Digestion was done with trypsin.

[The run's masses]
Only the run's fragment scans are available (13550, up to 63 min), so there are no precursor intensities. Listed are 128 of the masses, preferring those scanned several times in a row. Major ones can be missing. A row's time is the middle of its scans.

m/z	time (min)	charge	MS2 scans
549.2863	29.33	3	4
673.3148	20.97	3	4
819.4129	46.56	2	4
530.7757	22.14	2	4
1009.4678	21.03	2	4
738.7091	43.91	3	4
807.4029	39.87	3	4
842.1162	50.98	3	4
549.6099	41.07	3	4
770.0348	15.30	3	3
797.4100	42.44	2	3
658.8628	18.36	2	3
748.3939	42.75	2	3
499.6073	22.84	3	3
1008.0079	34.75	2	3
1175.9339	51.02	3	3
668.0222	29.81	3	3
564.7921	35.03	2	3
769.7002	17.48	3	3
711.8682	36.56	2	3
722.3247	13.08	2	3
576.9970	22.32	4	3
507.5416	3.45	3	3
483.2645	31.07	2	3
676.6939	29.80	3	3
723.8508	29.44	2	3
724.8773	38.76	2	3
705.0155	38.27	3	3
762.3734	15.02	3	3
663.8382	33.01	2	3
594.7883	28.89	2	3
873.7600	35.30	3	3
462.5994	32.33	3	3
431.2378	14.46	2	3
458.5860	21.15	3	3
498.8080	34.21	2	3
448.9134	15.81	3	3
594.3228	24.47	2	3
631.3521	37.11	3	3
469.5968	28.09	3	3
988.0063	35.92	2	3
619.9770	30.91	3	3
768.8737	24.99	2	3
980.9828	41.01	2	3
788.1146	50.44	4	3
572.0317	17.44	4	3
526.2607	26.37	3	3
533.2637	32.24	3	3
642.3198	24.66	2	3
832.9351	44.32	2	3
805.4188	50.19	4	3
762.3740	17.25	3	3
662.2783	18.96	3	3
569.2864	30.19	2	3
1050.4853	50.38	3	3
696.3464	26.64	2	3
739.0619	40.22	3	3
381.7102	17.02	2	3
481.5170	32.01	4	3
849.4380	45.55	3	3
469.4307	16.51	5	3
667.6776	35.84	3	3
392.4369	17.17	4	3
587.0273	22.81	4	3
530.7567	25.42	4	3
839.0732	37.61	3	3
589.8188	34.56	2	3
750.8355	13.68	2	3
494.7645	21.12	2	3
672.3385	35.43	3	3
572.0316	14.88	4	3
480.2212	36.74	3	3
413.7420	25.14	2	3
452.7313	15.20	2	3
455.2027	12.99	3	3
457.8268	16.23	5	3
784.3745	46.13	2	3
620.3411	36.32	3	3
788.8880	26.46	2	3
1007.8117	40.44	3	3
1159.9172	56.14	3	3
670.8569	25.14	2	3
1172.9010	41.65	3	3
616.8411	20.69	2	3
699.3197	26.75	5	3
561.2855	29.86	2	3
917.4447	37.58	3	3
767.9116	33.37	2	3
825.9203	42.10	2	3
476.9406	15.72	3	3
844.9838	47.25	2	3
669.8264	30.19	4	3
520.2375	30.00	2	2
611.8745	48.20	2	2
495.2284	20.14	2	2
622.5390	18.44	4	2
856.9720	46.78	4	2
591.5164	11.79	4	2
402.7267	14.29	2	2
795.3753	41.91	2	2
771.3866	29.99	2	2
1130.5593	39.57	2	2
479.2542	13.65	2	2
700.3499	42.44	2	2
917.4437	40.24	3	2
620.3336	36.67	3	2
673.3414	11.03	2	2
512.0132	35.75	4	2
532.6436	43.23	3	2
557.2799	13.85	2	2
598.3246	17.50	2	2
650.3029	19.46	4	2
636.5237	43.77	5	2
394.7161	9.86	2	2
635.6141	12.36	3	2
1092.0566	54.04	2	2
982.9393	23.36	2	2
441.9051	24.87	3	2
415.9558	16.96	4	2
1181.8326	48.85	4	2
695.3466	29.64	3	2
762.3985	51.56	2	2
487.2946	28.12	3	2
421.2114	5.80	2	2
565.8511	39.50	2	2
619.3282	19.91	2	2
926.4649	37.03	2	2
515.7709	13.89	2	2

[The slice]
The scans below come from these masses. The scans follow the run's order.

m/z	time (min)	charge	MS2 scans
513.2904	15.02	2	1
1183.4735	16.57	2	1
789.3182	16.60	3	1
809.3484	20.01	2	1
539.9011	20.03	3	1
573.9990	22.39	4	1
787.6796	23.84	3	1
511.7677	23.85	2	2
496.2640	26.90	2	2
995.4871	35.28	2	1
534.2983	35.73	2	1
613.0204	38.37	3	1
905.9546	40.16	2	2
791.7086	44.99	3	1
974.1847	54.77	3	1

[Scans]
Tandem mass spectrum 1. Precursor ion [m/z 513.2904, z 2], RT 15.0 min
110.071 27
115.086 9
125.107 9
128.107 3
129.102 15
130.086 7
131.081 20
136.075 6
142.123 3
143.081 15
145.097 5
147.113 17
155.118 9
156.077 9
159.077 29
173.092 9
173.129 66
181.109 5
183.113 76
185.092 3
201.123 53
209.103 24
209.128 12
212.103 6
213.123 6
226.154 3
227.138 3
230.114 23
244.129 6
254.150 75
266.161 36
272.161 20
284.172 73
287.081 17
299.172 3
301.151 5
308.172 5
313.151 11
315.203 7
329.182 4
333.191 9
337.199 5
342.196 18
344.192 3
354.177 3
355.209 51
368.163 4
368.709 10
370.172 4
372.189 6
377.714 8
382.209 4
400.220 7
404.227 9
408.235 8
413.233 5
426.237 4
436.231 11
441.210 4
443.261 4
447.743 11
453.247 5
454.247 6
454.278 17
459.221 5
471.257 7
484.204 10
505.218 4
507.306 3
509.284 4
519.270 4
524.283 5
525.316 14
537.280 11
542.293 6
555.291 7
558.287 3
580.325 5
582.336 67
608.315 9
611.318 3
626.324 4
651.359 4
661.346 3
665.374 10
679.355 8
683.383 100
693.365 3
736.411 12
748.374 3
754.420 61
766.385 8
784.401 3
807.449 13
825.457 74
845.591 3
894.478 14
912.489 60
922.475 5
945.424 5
Fragment assignments:
| m/z | ion |
|---|---|
| 147.113 | y1 +K |
| 284.172 | y2 +H |
| 355.209 | y3 +A |
| 454.278 | y4 +V |
| 525.316 | y5 +A |
| 582.336 | y6 +G |
| 683.383 | y7 +T |
| 342.196 | y7^2 |
| 754.420 | y8 +A |
| 377.714 | y8^2 |
| 825.457 | y9 +A |
| 413.233 | y9^2 |
| 912.489 | y10 +S |
| 201.123 | b2 +LS |
| 272.161 | b3 +A |
| 129.102 | y1-H2O |
| 130.086 | y1-NH3 |
| 266.161 | y2-H2O |
| 337.199 | y3-H2O |
| 665.374 | y7-H2O |
| 333.191 | y7-H2O^2 |
| 736.411 | y8-H2O |
| 368.709 | y8-H2O^2 |
| 807.449 | y9-H2O |
| 404.227 | y9-H2O^2 |
| 894.478 | y10-H2O |
| 447.743 | y10-H2O^2 |
| 183.113 | b2-H2O |
| 254.150 | b3-H2O |
| 426.237 | b5-H2O |
| 173.129 | a2 |
| 115.086 | internal-AA-CO |
| 131.081 | internal-SA-CO |
| 143.081 | internal-AA |
| 145.097 | internal-AT-CO |
| 159.077 | internal-SA |
| 173.092 | internal-AT |
| 181.109 | internal-AH-CO |
| 209.103 | internal-AH |
| 212.103 | internal-SAA-H2O |
| 230.114 | internal-SAA |
| 244.129 | internal-AAT |
| 299.172 | internal-GAVA |
| 301.151 | internal-AATG |
| 308.172 | internal-VAH |
| 329.182 | internal-TGAV |
| 110.071 | imm(H) |
Assignment: LSAATGAVAHK, probability 99%

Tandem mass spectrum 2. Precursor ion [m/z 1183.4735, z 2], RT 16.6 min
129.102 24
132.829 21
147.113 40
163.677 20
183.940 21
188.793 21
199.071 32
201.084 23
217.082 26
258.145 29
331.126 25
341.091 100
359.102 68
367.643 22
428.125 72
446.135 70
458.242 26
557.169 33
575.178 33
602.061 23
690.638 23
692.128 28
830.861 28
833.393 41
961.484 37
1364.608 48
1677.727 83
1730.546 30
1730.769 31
Fragment assignments:
| m/z | ion |
|---|---|
| 147.113 | y1 +K |
| 833.393 | y7 |
| 961.484 | y8 +K |
| 1364.608 | y11 +C(+57.02)QD |
| 1677.727 | y14 +PSE |
| 359.102 | b3 +C(+57.02)SQ(-17.03) |
| 446.135 | b4 +S |
| 575.178 | b5 +E |
| 129.102 | y1-H2O |
| 258.145 | y2-H2O |
| 830.861 | y14-NH3^2 |
| 341.091 | b3-H2O |
| 428.125 | b4-H2O |
| 557.169 | b5-H2O |
| 199.071 | internal-SQ(-17.03) |
| 217.082 | internal-SE |
| 331.126 | internal-SEN |
Assignment: C(+57.02)SQ(-17.03)SENPSEC(+57.02)QDKGEEELEK, probability 40%; anything else, probability 60%

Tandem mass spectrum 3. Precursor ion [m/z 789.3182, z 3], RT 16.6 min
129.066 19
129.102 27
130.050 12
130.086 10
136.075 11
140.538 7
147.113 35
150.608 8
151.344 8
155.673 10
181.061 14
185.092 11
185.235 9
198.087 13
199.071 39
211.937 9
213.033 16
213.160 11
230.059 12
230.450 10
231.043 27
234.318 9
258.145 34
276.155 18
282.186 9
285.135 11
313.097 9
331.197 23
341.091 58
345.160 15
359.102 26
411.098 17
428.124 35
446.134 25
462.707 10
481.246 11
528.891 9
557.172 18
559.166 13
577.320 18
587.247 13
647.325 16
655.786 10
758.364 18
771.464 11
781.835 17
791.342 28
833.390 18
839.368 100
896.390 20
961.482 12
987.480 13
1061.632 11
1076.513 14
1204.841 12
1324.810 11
Fragment assignments:
| m/z | ion |
|---|---|
| 147.113 | y1 +K |
| 276.155 | y2 +E |
| 647.325 | y5 +EEL |
| 833.390 | y7 +GE |
| 961.482 | y8 +K |
| 481.246 | y8^2 |
| 1076.513 | y9 +D |
| 839.368 | y14^2 |
| 896.390 | y15^2 +N |
| 231.043 | b2 +C(+39.99)S |
| 359.102 | b3 +Q |
| 446.134 | b4 +S |
| 129.102 | y1-H2O |
| 130.086 | y1-NH3 |
| 258.145 | y2-H2O |
| 758.364 | y6-H2O |
| 781.835 | y13-H2O^2 |
| 213.033 | b2-H2O |
| 341.091 | b3-H2O |
| 428.124 | b4-H2O |
| 557.172 | b5-H2O |
| 185.092 | internal-PS |
Assignment: C(+39.99)SQSENPSEC(+57.02)QDKGEEELEK, probability 75%; anything else, probability 25%

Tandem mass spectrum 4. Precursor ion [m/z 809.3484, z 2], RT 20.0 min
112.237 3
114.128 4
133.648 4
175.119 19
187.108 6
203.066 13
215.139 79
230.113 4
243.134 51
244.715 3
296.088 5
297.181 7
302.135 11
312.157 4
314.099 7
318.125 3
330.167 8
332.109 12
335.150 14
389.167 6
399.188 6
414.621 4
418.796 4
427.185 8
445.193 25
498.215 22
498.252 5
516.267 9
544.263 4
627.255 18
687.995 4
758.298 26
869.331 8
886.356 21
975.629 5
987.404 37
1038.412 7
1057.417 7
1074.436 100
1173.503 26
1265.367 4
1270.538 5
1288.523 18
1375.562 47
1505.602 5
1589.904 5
Fragment assignments:
| m/z | ion |
|---|---|
| 175.119 | y1 +R |
| 335.150 | y2 +C(+57.02) |
| 498.215 | y3 +Y |
| 627.255 | y4 +E |
| 758.298 | y5 +M |
| 886.356 | y6 +Q |
| 987.404 | y7 +T |
| 1074.436 | y8 +S |
| 1173.503 | y9 +V |
| 1288.523 | y10 +D |
| 1375.562 | y11 +S |
| 243.134 | b2 +LE |
| 330.167 | b3 +S |
| 445.193 | b4 +D |
| 544.263 | b5 +V |
| 318.125 | y2-NH3 |
| 869.331 | y6-NH3 |
| 1057.417 | y8-NH3 |
| 312.157 | b3-H2O |
| 427.185 | b4-H2O |
| 215.139 | a2 |
| 516.267 | a5 |
| 187.108 | internal-VS |
| 203.066 | internal-SD |
| 230.113 | internal-TQ |
| 302.135 | internal-SDV |
| 314.099 | internal-ESD-H2O |
| 332.109 | internal-ESD |
| 389.167 | internal-SDVS |
Assignment: LESDVSTQMEYC(+57.02)R, probability 99%

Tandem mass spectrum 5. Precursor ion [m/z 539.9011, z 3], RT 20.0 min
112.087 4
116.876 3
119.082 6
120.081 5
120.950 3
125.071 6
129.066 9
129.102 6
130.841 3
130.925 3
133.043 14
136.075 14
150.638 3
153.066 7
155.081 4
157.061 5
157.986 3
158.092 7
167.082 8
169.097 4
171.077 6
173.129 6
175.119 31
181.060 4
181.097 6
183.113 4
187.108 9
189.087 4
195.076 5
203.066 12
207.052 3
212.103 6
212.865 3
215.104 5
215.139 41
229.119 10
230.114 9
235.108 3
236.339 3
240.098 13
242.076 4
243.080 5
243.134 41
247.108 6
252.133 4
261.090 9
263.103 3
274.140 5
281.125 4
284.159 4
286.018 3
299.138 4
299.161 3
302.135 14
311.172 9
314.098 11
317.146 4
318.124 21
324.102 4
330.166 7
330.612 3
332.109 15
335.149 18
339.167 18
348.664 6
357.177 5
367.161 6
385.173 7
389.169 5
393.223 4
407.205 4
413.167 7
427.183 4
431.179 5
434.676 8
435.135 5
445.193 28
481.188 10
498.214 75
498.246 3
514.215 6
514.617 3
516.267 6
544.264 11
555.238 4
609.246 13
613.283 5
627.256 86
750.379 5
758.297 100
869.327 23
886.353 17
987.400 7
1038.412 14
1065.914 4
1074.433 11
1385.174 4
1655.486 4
Same neutral mass as scan 4, at another charge and at about the same time. Shared peaks include that scan's y1, y2, y3, y4, y5, y6, y7 and y8.
Fragment assignments:
| m/z | ion |
|---|---|
| 175.119 | y1 +R |
| 335.149 | y2 +C(+57.02) |
| 498.214 | y3 +Y |
| 627.256 | y4 +E |
| 758.297 | y5 +M |
| 886.353 | y6 +Q |
| 987.400 | y7 +T |
| 1074.433 | y8 +S |
| 243.134 | b2 +LE |
| 330.166 | b3 +S |
| 445.193 | b4 +D |
| 544.264 | b5 +V |
| 158.092 | y1-NH3 |
| 318.124 | y2-NH3 |
| 481.188 | y3-NH3 |
| 609.246 | y4-H2O |
| 869.327 | y6-NH3 |
| 434.676 | y6-H2O^2 |
| 427.183 | b4-H2O |
| 613.283 | b6-H2O |
| 215.139 | a2 |
| 516.267 | a5 |
| 169.097 | internal-VS-H2O |
| 171.077 | internal-ST-H2O |
| 187.108 | internal-VS |
| 189.087 | internal-ST |
| 203.066 | internal-SD |
| 212.103 | internal-TQ-H2O |
| 215.104 | internal-DV |
| 230.114 | internal-TQ |
| 243.080 | internal-ME-H2O |
| 261.090 | internal-ME |
| 302.135 | internal-SDV |
| 314.098 | internal-ESD-H2O |
| 317.146 | internal-STQ |
| 324.102 | internal-YC(+57.02) |
| 332.109 | internal-ESD |
| 389.169 | internal-SDVS |
| 431.179 | internal-ESDV |
| 112.087 | imm(R-NH3) |
| 133.043 | imm(C(cam)) |
| 136.075 | imm(Y) |
Assignment: LESDVSTQMEYC(+57.02)R, probability 99%

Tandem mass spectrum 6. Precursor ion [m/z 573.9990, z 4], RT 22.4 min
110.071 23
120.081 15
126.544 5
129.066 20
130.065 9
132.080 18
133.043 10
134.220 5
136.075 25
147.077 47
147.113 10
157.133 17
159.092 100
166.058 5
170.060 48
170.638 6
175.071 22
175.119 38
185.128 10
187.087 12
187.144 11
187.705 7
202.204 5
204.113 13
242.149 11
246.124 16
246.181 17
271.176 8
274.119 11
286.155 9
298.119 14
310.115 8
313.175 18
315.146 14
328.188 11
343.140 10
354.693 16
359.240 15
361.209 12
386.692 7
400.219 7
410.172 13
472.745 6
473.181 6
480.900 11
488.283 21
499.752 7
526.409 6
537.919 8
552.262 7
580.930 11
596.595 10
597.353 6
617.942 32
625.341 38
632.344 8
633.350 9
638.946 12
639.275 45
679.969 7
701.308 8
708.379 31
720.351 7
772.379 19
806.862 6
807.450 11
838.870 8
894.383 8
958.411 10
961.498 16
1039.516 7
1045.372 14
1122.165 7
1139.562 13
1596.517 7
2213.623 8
Fragment assignments:
| m/z | ion |
|---|---|
| 175.119 | y1 +R |
| 359.240 | y3 +AL |
| 488.283 | y4 +E |
| 625.341 | y5 +H |
| 313.175 | y5^2 |
| 772.379 | y6 +M(+15.99) |
| 386.692 | y6^2 |
| 175.071 | b2 +SS |
| 271.176 | y2-NH3 |
| 708.379 | y6-CH4SO |
| 354.693 | y6-CH4SO^2 |
| 807.450 | y7-CH4SO |
| 1139.562 | y10-CH4SO |
| 894.383 | y15-NH3^2 |
| 958.411 | y16-NH3^2 |
| 343.140 | b3-H2O |
| 147.077 | a2 |
| 310.115 | internal-GDH |
| 473.181 | internal-GDHY |
| 110.071 | imm(H) |
| 133.043 | imm(C(cam)) |
| 136.075 | imm(Y) |
| 159.092 | imm(W) |
Assignment: SSWQEGDHYTC(+57.02)AVM(+15.99)HEALR, probability 90%

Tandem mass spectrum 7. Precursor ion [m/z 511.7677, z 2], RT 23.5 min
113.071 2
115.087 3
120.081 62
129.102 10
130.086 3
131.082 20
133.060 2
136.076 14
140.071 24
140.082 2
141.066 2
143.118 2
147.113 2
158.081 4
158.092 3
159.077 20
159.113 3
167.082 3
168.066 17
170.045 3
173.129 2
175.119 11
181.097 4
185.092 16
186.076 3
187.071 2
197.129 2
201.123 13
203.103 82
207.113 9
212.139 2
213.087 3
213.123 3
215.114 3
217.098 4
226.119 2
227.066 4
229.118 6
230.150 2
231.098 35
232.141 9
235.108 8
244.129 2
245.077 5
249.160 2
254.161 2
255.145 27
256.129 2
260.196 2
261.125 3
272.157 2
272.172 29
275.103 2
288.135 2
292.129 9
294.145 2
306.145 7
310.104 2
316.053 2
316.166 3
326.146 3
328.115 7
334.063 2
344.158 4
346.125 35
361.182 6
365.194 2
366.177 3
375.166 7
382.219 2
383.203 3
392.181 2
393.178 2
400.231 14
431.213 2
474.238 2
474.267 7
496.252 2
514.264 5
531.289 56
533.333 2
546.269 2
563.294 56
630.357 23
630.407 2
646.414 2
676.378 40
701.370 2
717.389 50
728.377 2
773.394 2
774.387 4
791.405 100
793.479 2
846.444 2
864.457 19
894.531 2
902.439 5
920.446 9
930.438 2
Fragment assignments:
| m/z | ion |
|---|---|
| 175.119 | y1 +R |
| 361.182 | y2 +E(+57.02) |
| 474.267 | y3 +L |
| 531.289 | y4 +G |
| 630.357 | y5 +V |
| 717.389 | y6 +S |
| 864.457 | y7 +F |
| 159.077 | b2 +SA |
| 306.145 | b3 +F |
| 393.178 | b4 +S |
| 158.092 | y1-NH3 |
| 344.158 | y2-NH3 |
| 514.264 | y4-NH3 |
| 846.444 | y7-H2O |
| 141.066 | b2-H2O |
| 288.135 | b3-H2O |
| 375.166 | b4-H2O |
| 474.238 | b5-H2O |
| 131.082 | a2 |
| 226.119 | internal-SVG-H2O |
| 244.129 | internal-SVG |
| 120.081 | imm(F) |
Assignment: SAFSVGLE(+57.02)R, probability 70%; anything else, probability 30%

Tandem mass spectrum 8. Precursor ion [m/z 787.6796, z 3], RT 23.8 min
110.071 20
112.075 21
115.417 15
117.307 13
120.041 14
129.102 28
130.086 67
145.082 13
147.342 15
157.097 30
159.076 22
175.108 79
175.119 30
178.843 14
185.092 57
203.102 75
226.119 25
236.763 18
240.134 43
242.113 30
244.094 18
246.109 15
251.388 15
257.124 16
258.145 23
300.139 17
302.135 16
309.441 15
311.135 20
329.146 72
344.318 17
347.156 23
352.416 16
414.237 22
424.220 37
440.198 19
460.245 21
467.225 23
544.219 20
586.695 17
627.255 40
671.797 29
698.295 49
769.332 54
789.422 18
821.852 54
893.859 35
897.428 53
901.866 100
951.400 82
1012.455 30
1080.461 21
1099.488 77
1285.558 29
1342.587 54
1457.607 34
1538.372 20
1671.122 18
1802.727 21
Fragment assignments:
| m/z | ion |
|---|---|
| 175.119 | y1 +R |
| 467.225 | y3 +YE |
| 627.255 | y4 +C(+57.02) |
| 698.295 | y5 +A |
| 769.332 | y6 +A |
| 897.428 | y7 +K |
| 1012.455 | y8 +D |
| 1099.488 | y9 +S |
| 1285.558 | y10 +W |
| 1342.587 | y11 +G |
| 671.797 | y11^2 |
| 1457.607 | y12 +D |
| 821.852 | y14^2 +GQ |
| 1802.727 | y15 +C(+57.02) |
| 901.866 | y15^2 |
| 951.400 | y16^2 +V |
| 203.102 | b2 +TT |
| 347.156 | b4 +GS |
| 460.245 | b5 +I |
| 185.092 | b2-H2O |
| 242.113 | b3-H2O |
| 329.146 | b4-H2O |
| 175.108 | a2 |
| 159.076 | internal-TG |
| 240.134 | internal-GSI-H2O |
| 244.094 | internal-QD |
| 246.109 | internal-TGS |
| 258.145 | internal-GSI |
Assignment: TTGSIVC(+57.02)GQDGWSDKAAC(+57.02)YER, probability 99%

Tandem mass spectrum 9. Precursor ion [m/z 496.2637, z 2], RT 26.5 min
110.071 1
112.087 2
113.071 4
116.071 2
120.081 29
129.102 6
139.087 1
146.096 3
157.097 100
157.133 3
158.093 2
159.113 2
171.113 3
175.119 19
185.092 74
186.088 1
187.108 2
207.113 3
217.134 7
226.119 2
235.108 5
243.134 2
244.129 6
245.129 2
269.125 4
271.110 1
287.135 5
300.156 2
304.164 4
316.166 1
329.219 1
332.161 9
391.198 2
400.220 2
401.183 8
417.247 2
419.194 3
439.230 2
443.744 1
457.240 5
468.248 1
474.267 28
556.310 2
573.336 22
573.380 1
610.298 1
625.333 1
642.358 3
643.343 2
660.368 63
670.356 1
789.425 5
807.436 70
Fragment assignments:
| m/z | ion |
|---|---|
| 175.119 | y1 +R |
| 304.164 | y2 +E |
| 417.247 | y3 +L |
| 474.267 | y4 +G |
| 573.336 | y5 +V |
| 660.368 | y6 +S |
| 807.436 | y7 +F |
| 185.092 | b2 +(+26.02)-SA |
| 332.161 | b3 +F |
| 419.194 | b4 +S |
| 158.093 | y1-NH3 |
| 287.135 | y2-NH3 |
| 400.220 | y3-NH3 |
| 457.240 | y4-NH3 |
| 556.310 | y5-NH3 |
| 642.358 | y6-H2O |
| 643.343 | y6-NH3 |
| 789.425 | y7-H2O |
| 401.183 | b4-H2O |
| 670.356 | b7-H2O |
| 157.097 | a2 |
| 391.198 | a4 |
| 159.113 | internal-SV-CO |
| 171.113 | internal-GL |
| 187.108 | internal-SV |
| 207.113 | internal-FS-CO |
| 226.119 | internal-SVG-H2O |
| 235.108 | internal-FS |
| 243.134 | internal-LE |
| 244.129 | internal-SVG |
| 300.156 | internal-GLE |
| 112.087 | imm(R-NH3) |
| 120.081 | imm(F) |
Assignment: (+26.02)-SAFSVGLER, probability 85%; anything else, probability 15%

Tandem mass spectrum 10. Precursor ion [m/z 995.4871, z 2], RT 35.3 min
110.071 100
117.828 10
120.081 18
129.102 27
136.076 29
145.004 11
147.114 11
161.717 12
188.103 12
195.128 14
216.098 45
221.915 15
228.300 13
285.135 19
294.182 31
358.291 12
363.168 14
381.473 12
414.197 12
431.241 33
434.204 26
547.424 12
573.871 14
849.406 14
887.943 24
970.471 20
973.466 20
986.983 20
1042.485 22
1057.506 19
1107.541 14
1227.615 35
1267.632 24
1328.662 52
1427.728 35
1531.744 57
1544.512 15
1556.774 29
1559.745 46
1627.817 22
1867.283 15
Fragment assignments: -
Assignment: no peptide assigned

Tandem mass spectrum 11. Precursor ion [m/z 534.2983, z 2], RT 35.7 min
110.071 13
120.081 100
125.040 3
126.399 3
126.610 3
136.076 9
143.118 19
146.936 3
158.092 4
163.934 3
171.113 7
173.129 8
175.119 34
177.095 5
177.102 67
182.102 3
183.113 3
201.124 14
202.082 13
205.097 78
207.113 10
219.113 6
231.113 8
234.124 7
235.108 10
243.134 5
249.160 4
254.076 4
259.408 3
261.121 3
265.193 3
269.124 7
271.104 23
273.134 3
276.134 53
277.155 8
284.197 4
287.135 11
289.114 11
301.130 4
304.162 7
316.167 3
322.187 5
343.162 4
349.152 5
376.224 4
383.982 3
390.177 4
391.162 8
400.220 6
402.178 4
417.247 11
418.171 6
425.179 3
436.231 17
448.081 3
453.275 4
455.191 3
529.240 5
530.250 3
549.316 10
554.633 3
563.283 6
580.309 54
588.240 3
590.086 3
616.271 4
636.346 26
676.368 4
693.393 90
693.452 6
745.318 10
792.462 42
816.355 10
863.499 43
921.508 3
Fragment assignments:
| m/z | ion |
|---|---|
| 175.119 | y1 +R |
| 304.162 | y2 +E |
| 417.247 | y3 +L |
| 580.309 | y4 +Y |
| 693.393 | y5 +L |
| 792.462 | y6 +V |
| 863.499 | y7 +A |
| 205.097 | b2 +GF |
| 276.134 | b3 +A |
| 158.092 | y1-NH3 |
| 287.135 | y2-NH3 |
| 400.220 | y3-NH3 |
| 563.283 | y4-NH3 |
| 676.368 | y5-NH3 |
| 177.102 | a2 |
| 143.118 | internal-AV-CO |
| 171.113 | internal-AV |
| 219.113 | internal-FA |
| 243.134 | internal-LE |
| 249.160 | internal-LY-CO |
| 277.155 | internal-LY |
| 284.197 | internal-AVL |
| 376.224 | internal-VLY |
| 120.081 | imm(F) |
| 136.076 | imm(Y) |
Assignment: GFAVLYLER, probability 99%

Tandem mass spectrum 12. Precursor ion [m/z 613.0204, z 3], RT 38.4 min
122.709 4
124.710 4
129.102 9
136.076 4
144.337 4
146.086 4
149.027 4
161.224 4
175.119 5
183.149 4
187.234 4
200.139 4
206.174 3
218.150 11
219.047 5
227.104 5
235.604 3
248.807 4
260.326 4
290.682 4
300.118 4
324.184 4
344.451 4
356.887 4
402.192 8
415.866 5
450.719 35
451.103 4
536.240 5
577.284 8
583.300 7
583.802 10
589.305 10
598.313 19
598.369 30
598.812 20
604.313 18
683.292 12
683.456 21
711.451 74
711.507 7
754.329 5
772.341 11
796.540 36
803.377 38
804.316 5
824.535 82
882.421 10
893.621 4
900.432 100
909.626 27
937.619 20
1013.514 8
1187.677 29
Fragment assignments:
| m/z | ion |
|---|---|
| 218.150 | y2 +AK |
| 577.284 | y5 +TEE |
| 803.377 | y7 +PE |
| 402.192 | y7^2 |
| 900.432 | y8 +P |
| 450.719 | y8^2 |
| 1013.514 | y9 +L |
| 598.369 | b6 |
| 711.451 | b7 +L |
| 824.535 | b8 +L |
| 937.619 | b9 +L |
| 129.102 | y1-H2O |
| 200.139 | y2-H2O |
| 882.421 | y8-H2O |
| 290.682 | b6-H2O^2 |
| 683.456 | a7 |
| 796.540 | a8 |
| 909.626 | a9 |
| 227.104 | internal-PE |
| 683.292 | internal-PPETEE |
Assignment: RGIISALLLPPETEEAK, probability 90%

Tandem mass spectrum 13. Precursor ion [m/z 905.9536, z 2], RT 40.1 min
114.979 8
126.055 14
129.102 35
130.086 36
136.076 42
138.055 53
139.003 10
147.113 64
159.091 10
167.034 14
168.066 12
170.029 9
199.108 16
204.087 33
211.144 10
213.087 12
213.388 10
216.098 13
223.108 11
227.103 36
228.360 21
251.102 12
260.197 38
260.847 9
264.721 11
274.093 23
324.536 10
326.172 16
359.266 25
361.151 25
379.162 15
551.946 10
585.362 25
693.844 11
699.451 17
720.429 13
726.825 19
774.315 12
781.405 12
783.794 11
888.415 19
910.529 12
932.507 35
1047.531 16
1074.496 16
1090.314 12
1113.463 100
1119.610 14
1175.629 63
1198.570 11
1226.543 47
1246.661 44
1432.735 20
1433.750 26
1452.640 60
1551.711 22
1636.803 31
Fragment assignments:
| m/z | ion |
|---|---|
| 147.113 | y1 +K |
| 260.197 | y2 +I |
| 359.266 | y3 +V |
| 585.362 | y5 +PE |
| 932.507 | y8 +PD(+21.98)L |
| 1175.629 | y11 +GSV |
| 1246.661 | y12 +A |
| 1432.735 | y13 +W |
| 251.102 | b2 +YS |
| 379.162 | b3 +Q |
| 1113.463 | b10 |
| 1226.543 | b11 +L |
| 1452.640 | b13 +PE |
| 1551.711 | b14 +V |
| 129.102 | y1-H2O |
| 130.086 | y1-NH3 |
| 361.151 | b3-H2O |
| 223.108 | a2 |
| 199.108 | internal-PE-CO |
| 211.144 | internal-LP |
| 216.098 | internal-SQ |
| 227.103 | internal-PE |
| 326.172 | internal-PEV |
| 136.076 | imm(Y) |
| 159.091 | imm(W) |
| 1433.750 | y13+i |
Assignment: YSQWAGSVPDLPEVIK, carrying a sodium ion in place of a proton (+21.982 Da) at an undetermined site, probability 90%

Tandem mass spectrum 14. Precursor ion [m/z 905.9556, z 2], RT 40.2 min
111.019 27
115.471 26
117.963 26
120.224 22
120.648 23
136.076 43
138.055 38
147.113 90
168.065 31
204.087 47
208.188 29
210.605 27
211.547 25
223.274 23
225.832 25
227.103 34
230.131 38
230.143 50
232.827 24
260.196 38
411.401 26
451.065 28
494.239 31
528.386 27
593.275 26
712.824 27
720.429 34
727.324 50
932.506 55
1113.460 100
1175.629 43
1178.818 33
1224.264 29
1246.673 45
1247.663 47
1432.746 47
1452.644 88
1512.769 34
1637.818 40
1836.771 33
Same precursor as scan 13 and at about the same time. A modification may sit on another residue here, which would move the fragments between the two sites. Shared peaks include that scan's b13, y1, y2, y8, y11, y12 and y13.
Fragment assignments:
| m/z | ion |
|---|---|
| 147.113 | y1 +K |
| 260.196 | y2 +I |
| 720.429 | y6 |
| 932.506 | y8 +PD |
| 1175.629 | y11 +GSV |
| 1246.673 | y12 +A |
| 1432.746 | y13 +W |
| 1452.644 | b13 |
| 136.076 | imm(Y) |
Assignment: YSQWAGSVPDLPEVIK with a sodium ion in place of a proton (+21.982 Da); the site is not settled, probability 90%

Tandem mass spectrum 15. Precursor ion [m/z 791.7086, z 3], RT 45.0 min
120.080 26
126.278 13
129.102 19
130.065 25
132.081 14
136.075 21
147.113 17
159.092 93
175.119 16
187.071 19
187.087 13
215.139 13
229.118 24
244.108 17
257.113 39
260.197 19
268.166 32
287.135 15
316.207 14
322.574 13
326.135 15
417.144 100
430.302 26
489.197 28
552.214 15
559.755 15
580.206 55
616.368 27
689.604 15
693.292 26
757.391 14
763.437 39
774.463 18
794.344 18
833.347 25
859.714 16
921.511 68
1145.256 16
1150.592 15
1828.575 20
Fragment assignments:
| m/z | ion |
|---|---|
| 147.113 | y1 +K |
| 260.197 | y2 +L |
| 430.302 | y4 +GL |
| 616.368 | y6 +GE |
| 763.437 | y7 +F |
| 921.511 | y9 +GT |
| 257.113 | b2 +(+26.02)-TE |
| 417.144 | b3 +C(+57.02) |
| 580.206 | b4 +Y |
| 693.292 | b5 +I |
| 794.344 | b6 +T |
| 129.102 | y1-H2O |
| 833.347 | b7-H2O |
| 229.118 | a2 |
| 552.214 | a4 |
| 187.071 | internal-GE |
| 215.139 | internal-IT |
| 244.108 | internal-GW |
| 287.135 | internal-TQG |
| 120.080 | imm(F) |
| 136.075 | imm(Y) |
| 159.092 | imm(W) |
Assignment: (+26.02)-TEC(+57.02)YITGWGETQGTFGEGLLK, probability 90%

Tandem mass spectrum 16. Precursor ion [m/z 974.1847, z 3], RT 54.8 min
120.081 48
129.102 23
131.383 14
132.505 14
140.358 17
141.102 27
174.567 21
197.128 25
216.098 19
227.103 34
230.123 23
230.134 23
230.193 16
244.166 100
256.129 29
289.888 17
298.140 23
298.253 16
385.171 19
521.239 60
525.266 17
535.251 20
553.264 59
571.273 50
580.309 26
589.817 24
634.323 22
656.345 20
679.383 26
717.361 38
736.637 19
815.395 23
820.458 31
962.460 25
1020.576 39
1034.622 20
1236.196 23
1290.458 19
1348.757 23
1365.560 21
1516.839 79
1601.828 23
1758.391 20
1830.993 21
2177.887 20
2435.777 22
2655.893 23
Fragment assignments:
| m/z | ion |
|---|---|
| 244.166 | y2 +PK |
| 820.458 | y7 |
| 1020.576 | y9 +TV |
| 1348.757 | y12 +SQL |
| 1516.839 | y14 +PA |
| 227.103 | b2 +PE |
| 298.140 | b3 +A |
| 385.171 | b4 +S |
| 571.273 | b6 +SV |
| 815.395 | b8 +PF |
| 962.460 | b9 +F |
| 129.102 | y1-H2O |
| 553.264 | b6-H2O |
| 197.128 | internal-VP |
| 216.098 | internal-SQ |
| 256.129 | internal-PAS |
| 521.239 | internal-PFFE |
| 634.323 | internal-PFFEI |
| 120.081 | imm(F) |
Assignment: PEASSVPFFEITVPASQLTVSQFTLPK, probability 90%

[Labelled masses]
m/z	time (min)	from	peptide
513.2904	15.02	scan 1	LSAATGAVAHK
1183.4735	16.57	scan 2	C(+57.02)SQ(-17.03)SENPSEC(+57.02)QDKGEEELEK (only a guess)
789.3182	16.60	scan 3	C(+39.99)SQSENPSEC(+57.02)QDKGEEELEK (uncertain)
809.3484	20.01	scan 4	LESDVSTQMEYC(+57.02)R
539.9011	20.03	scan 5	LESDVSTQMEYC(+57.02)R
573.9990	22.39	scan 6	SSWQEGDHYTC(+57.02)AVM(+15.99)HEALR
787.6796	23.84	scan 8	TTGSIVC(+57.02)GQDGWSDKAAC(+57.02)YER
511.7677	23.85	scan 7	SAFSVGLE(+57.02)R (uncertain)
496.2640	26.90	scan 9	(+26.02)-SAFSVGLER
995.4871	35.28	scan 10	no label
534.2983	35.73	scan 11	GFAVLYLER
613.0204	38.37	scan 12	RGIISALLLPPETEEAK
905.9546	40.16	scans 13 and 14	YSQWAGSVPDLPEVIK with a sodium ion in place of a proton (+21.982 Da); the site is not settled
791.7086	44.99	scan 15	(+26.02)-TEC(+57.02)YITGWGETQGTFGEGLLK
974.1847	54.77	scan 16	PEASSVPFFEITVPASQLTVSQFTLPK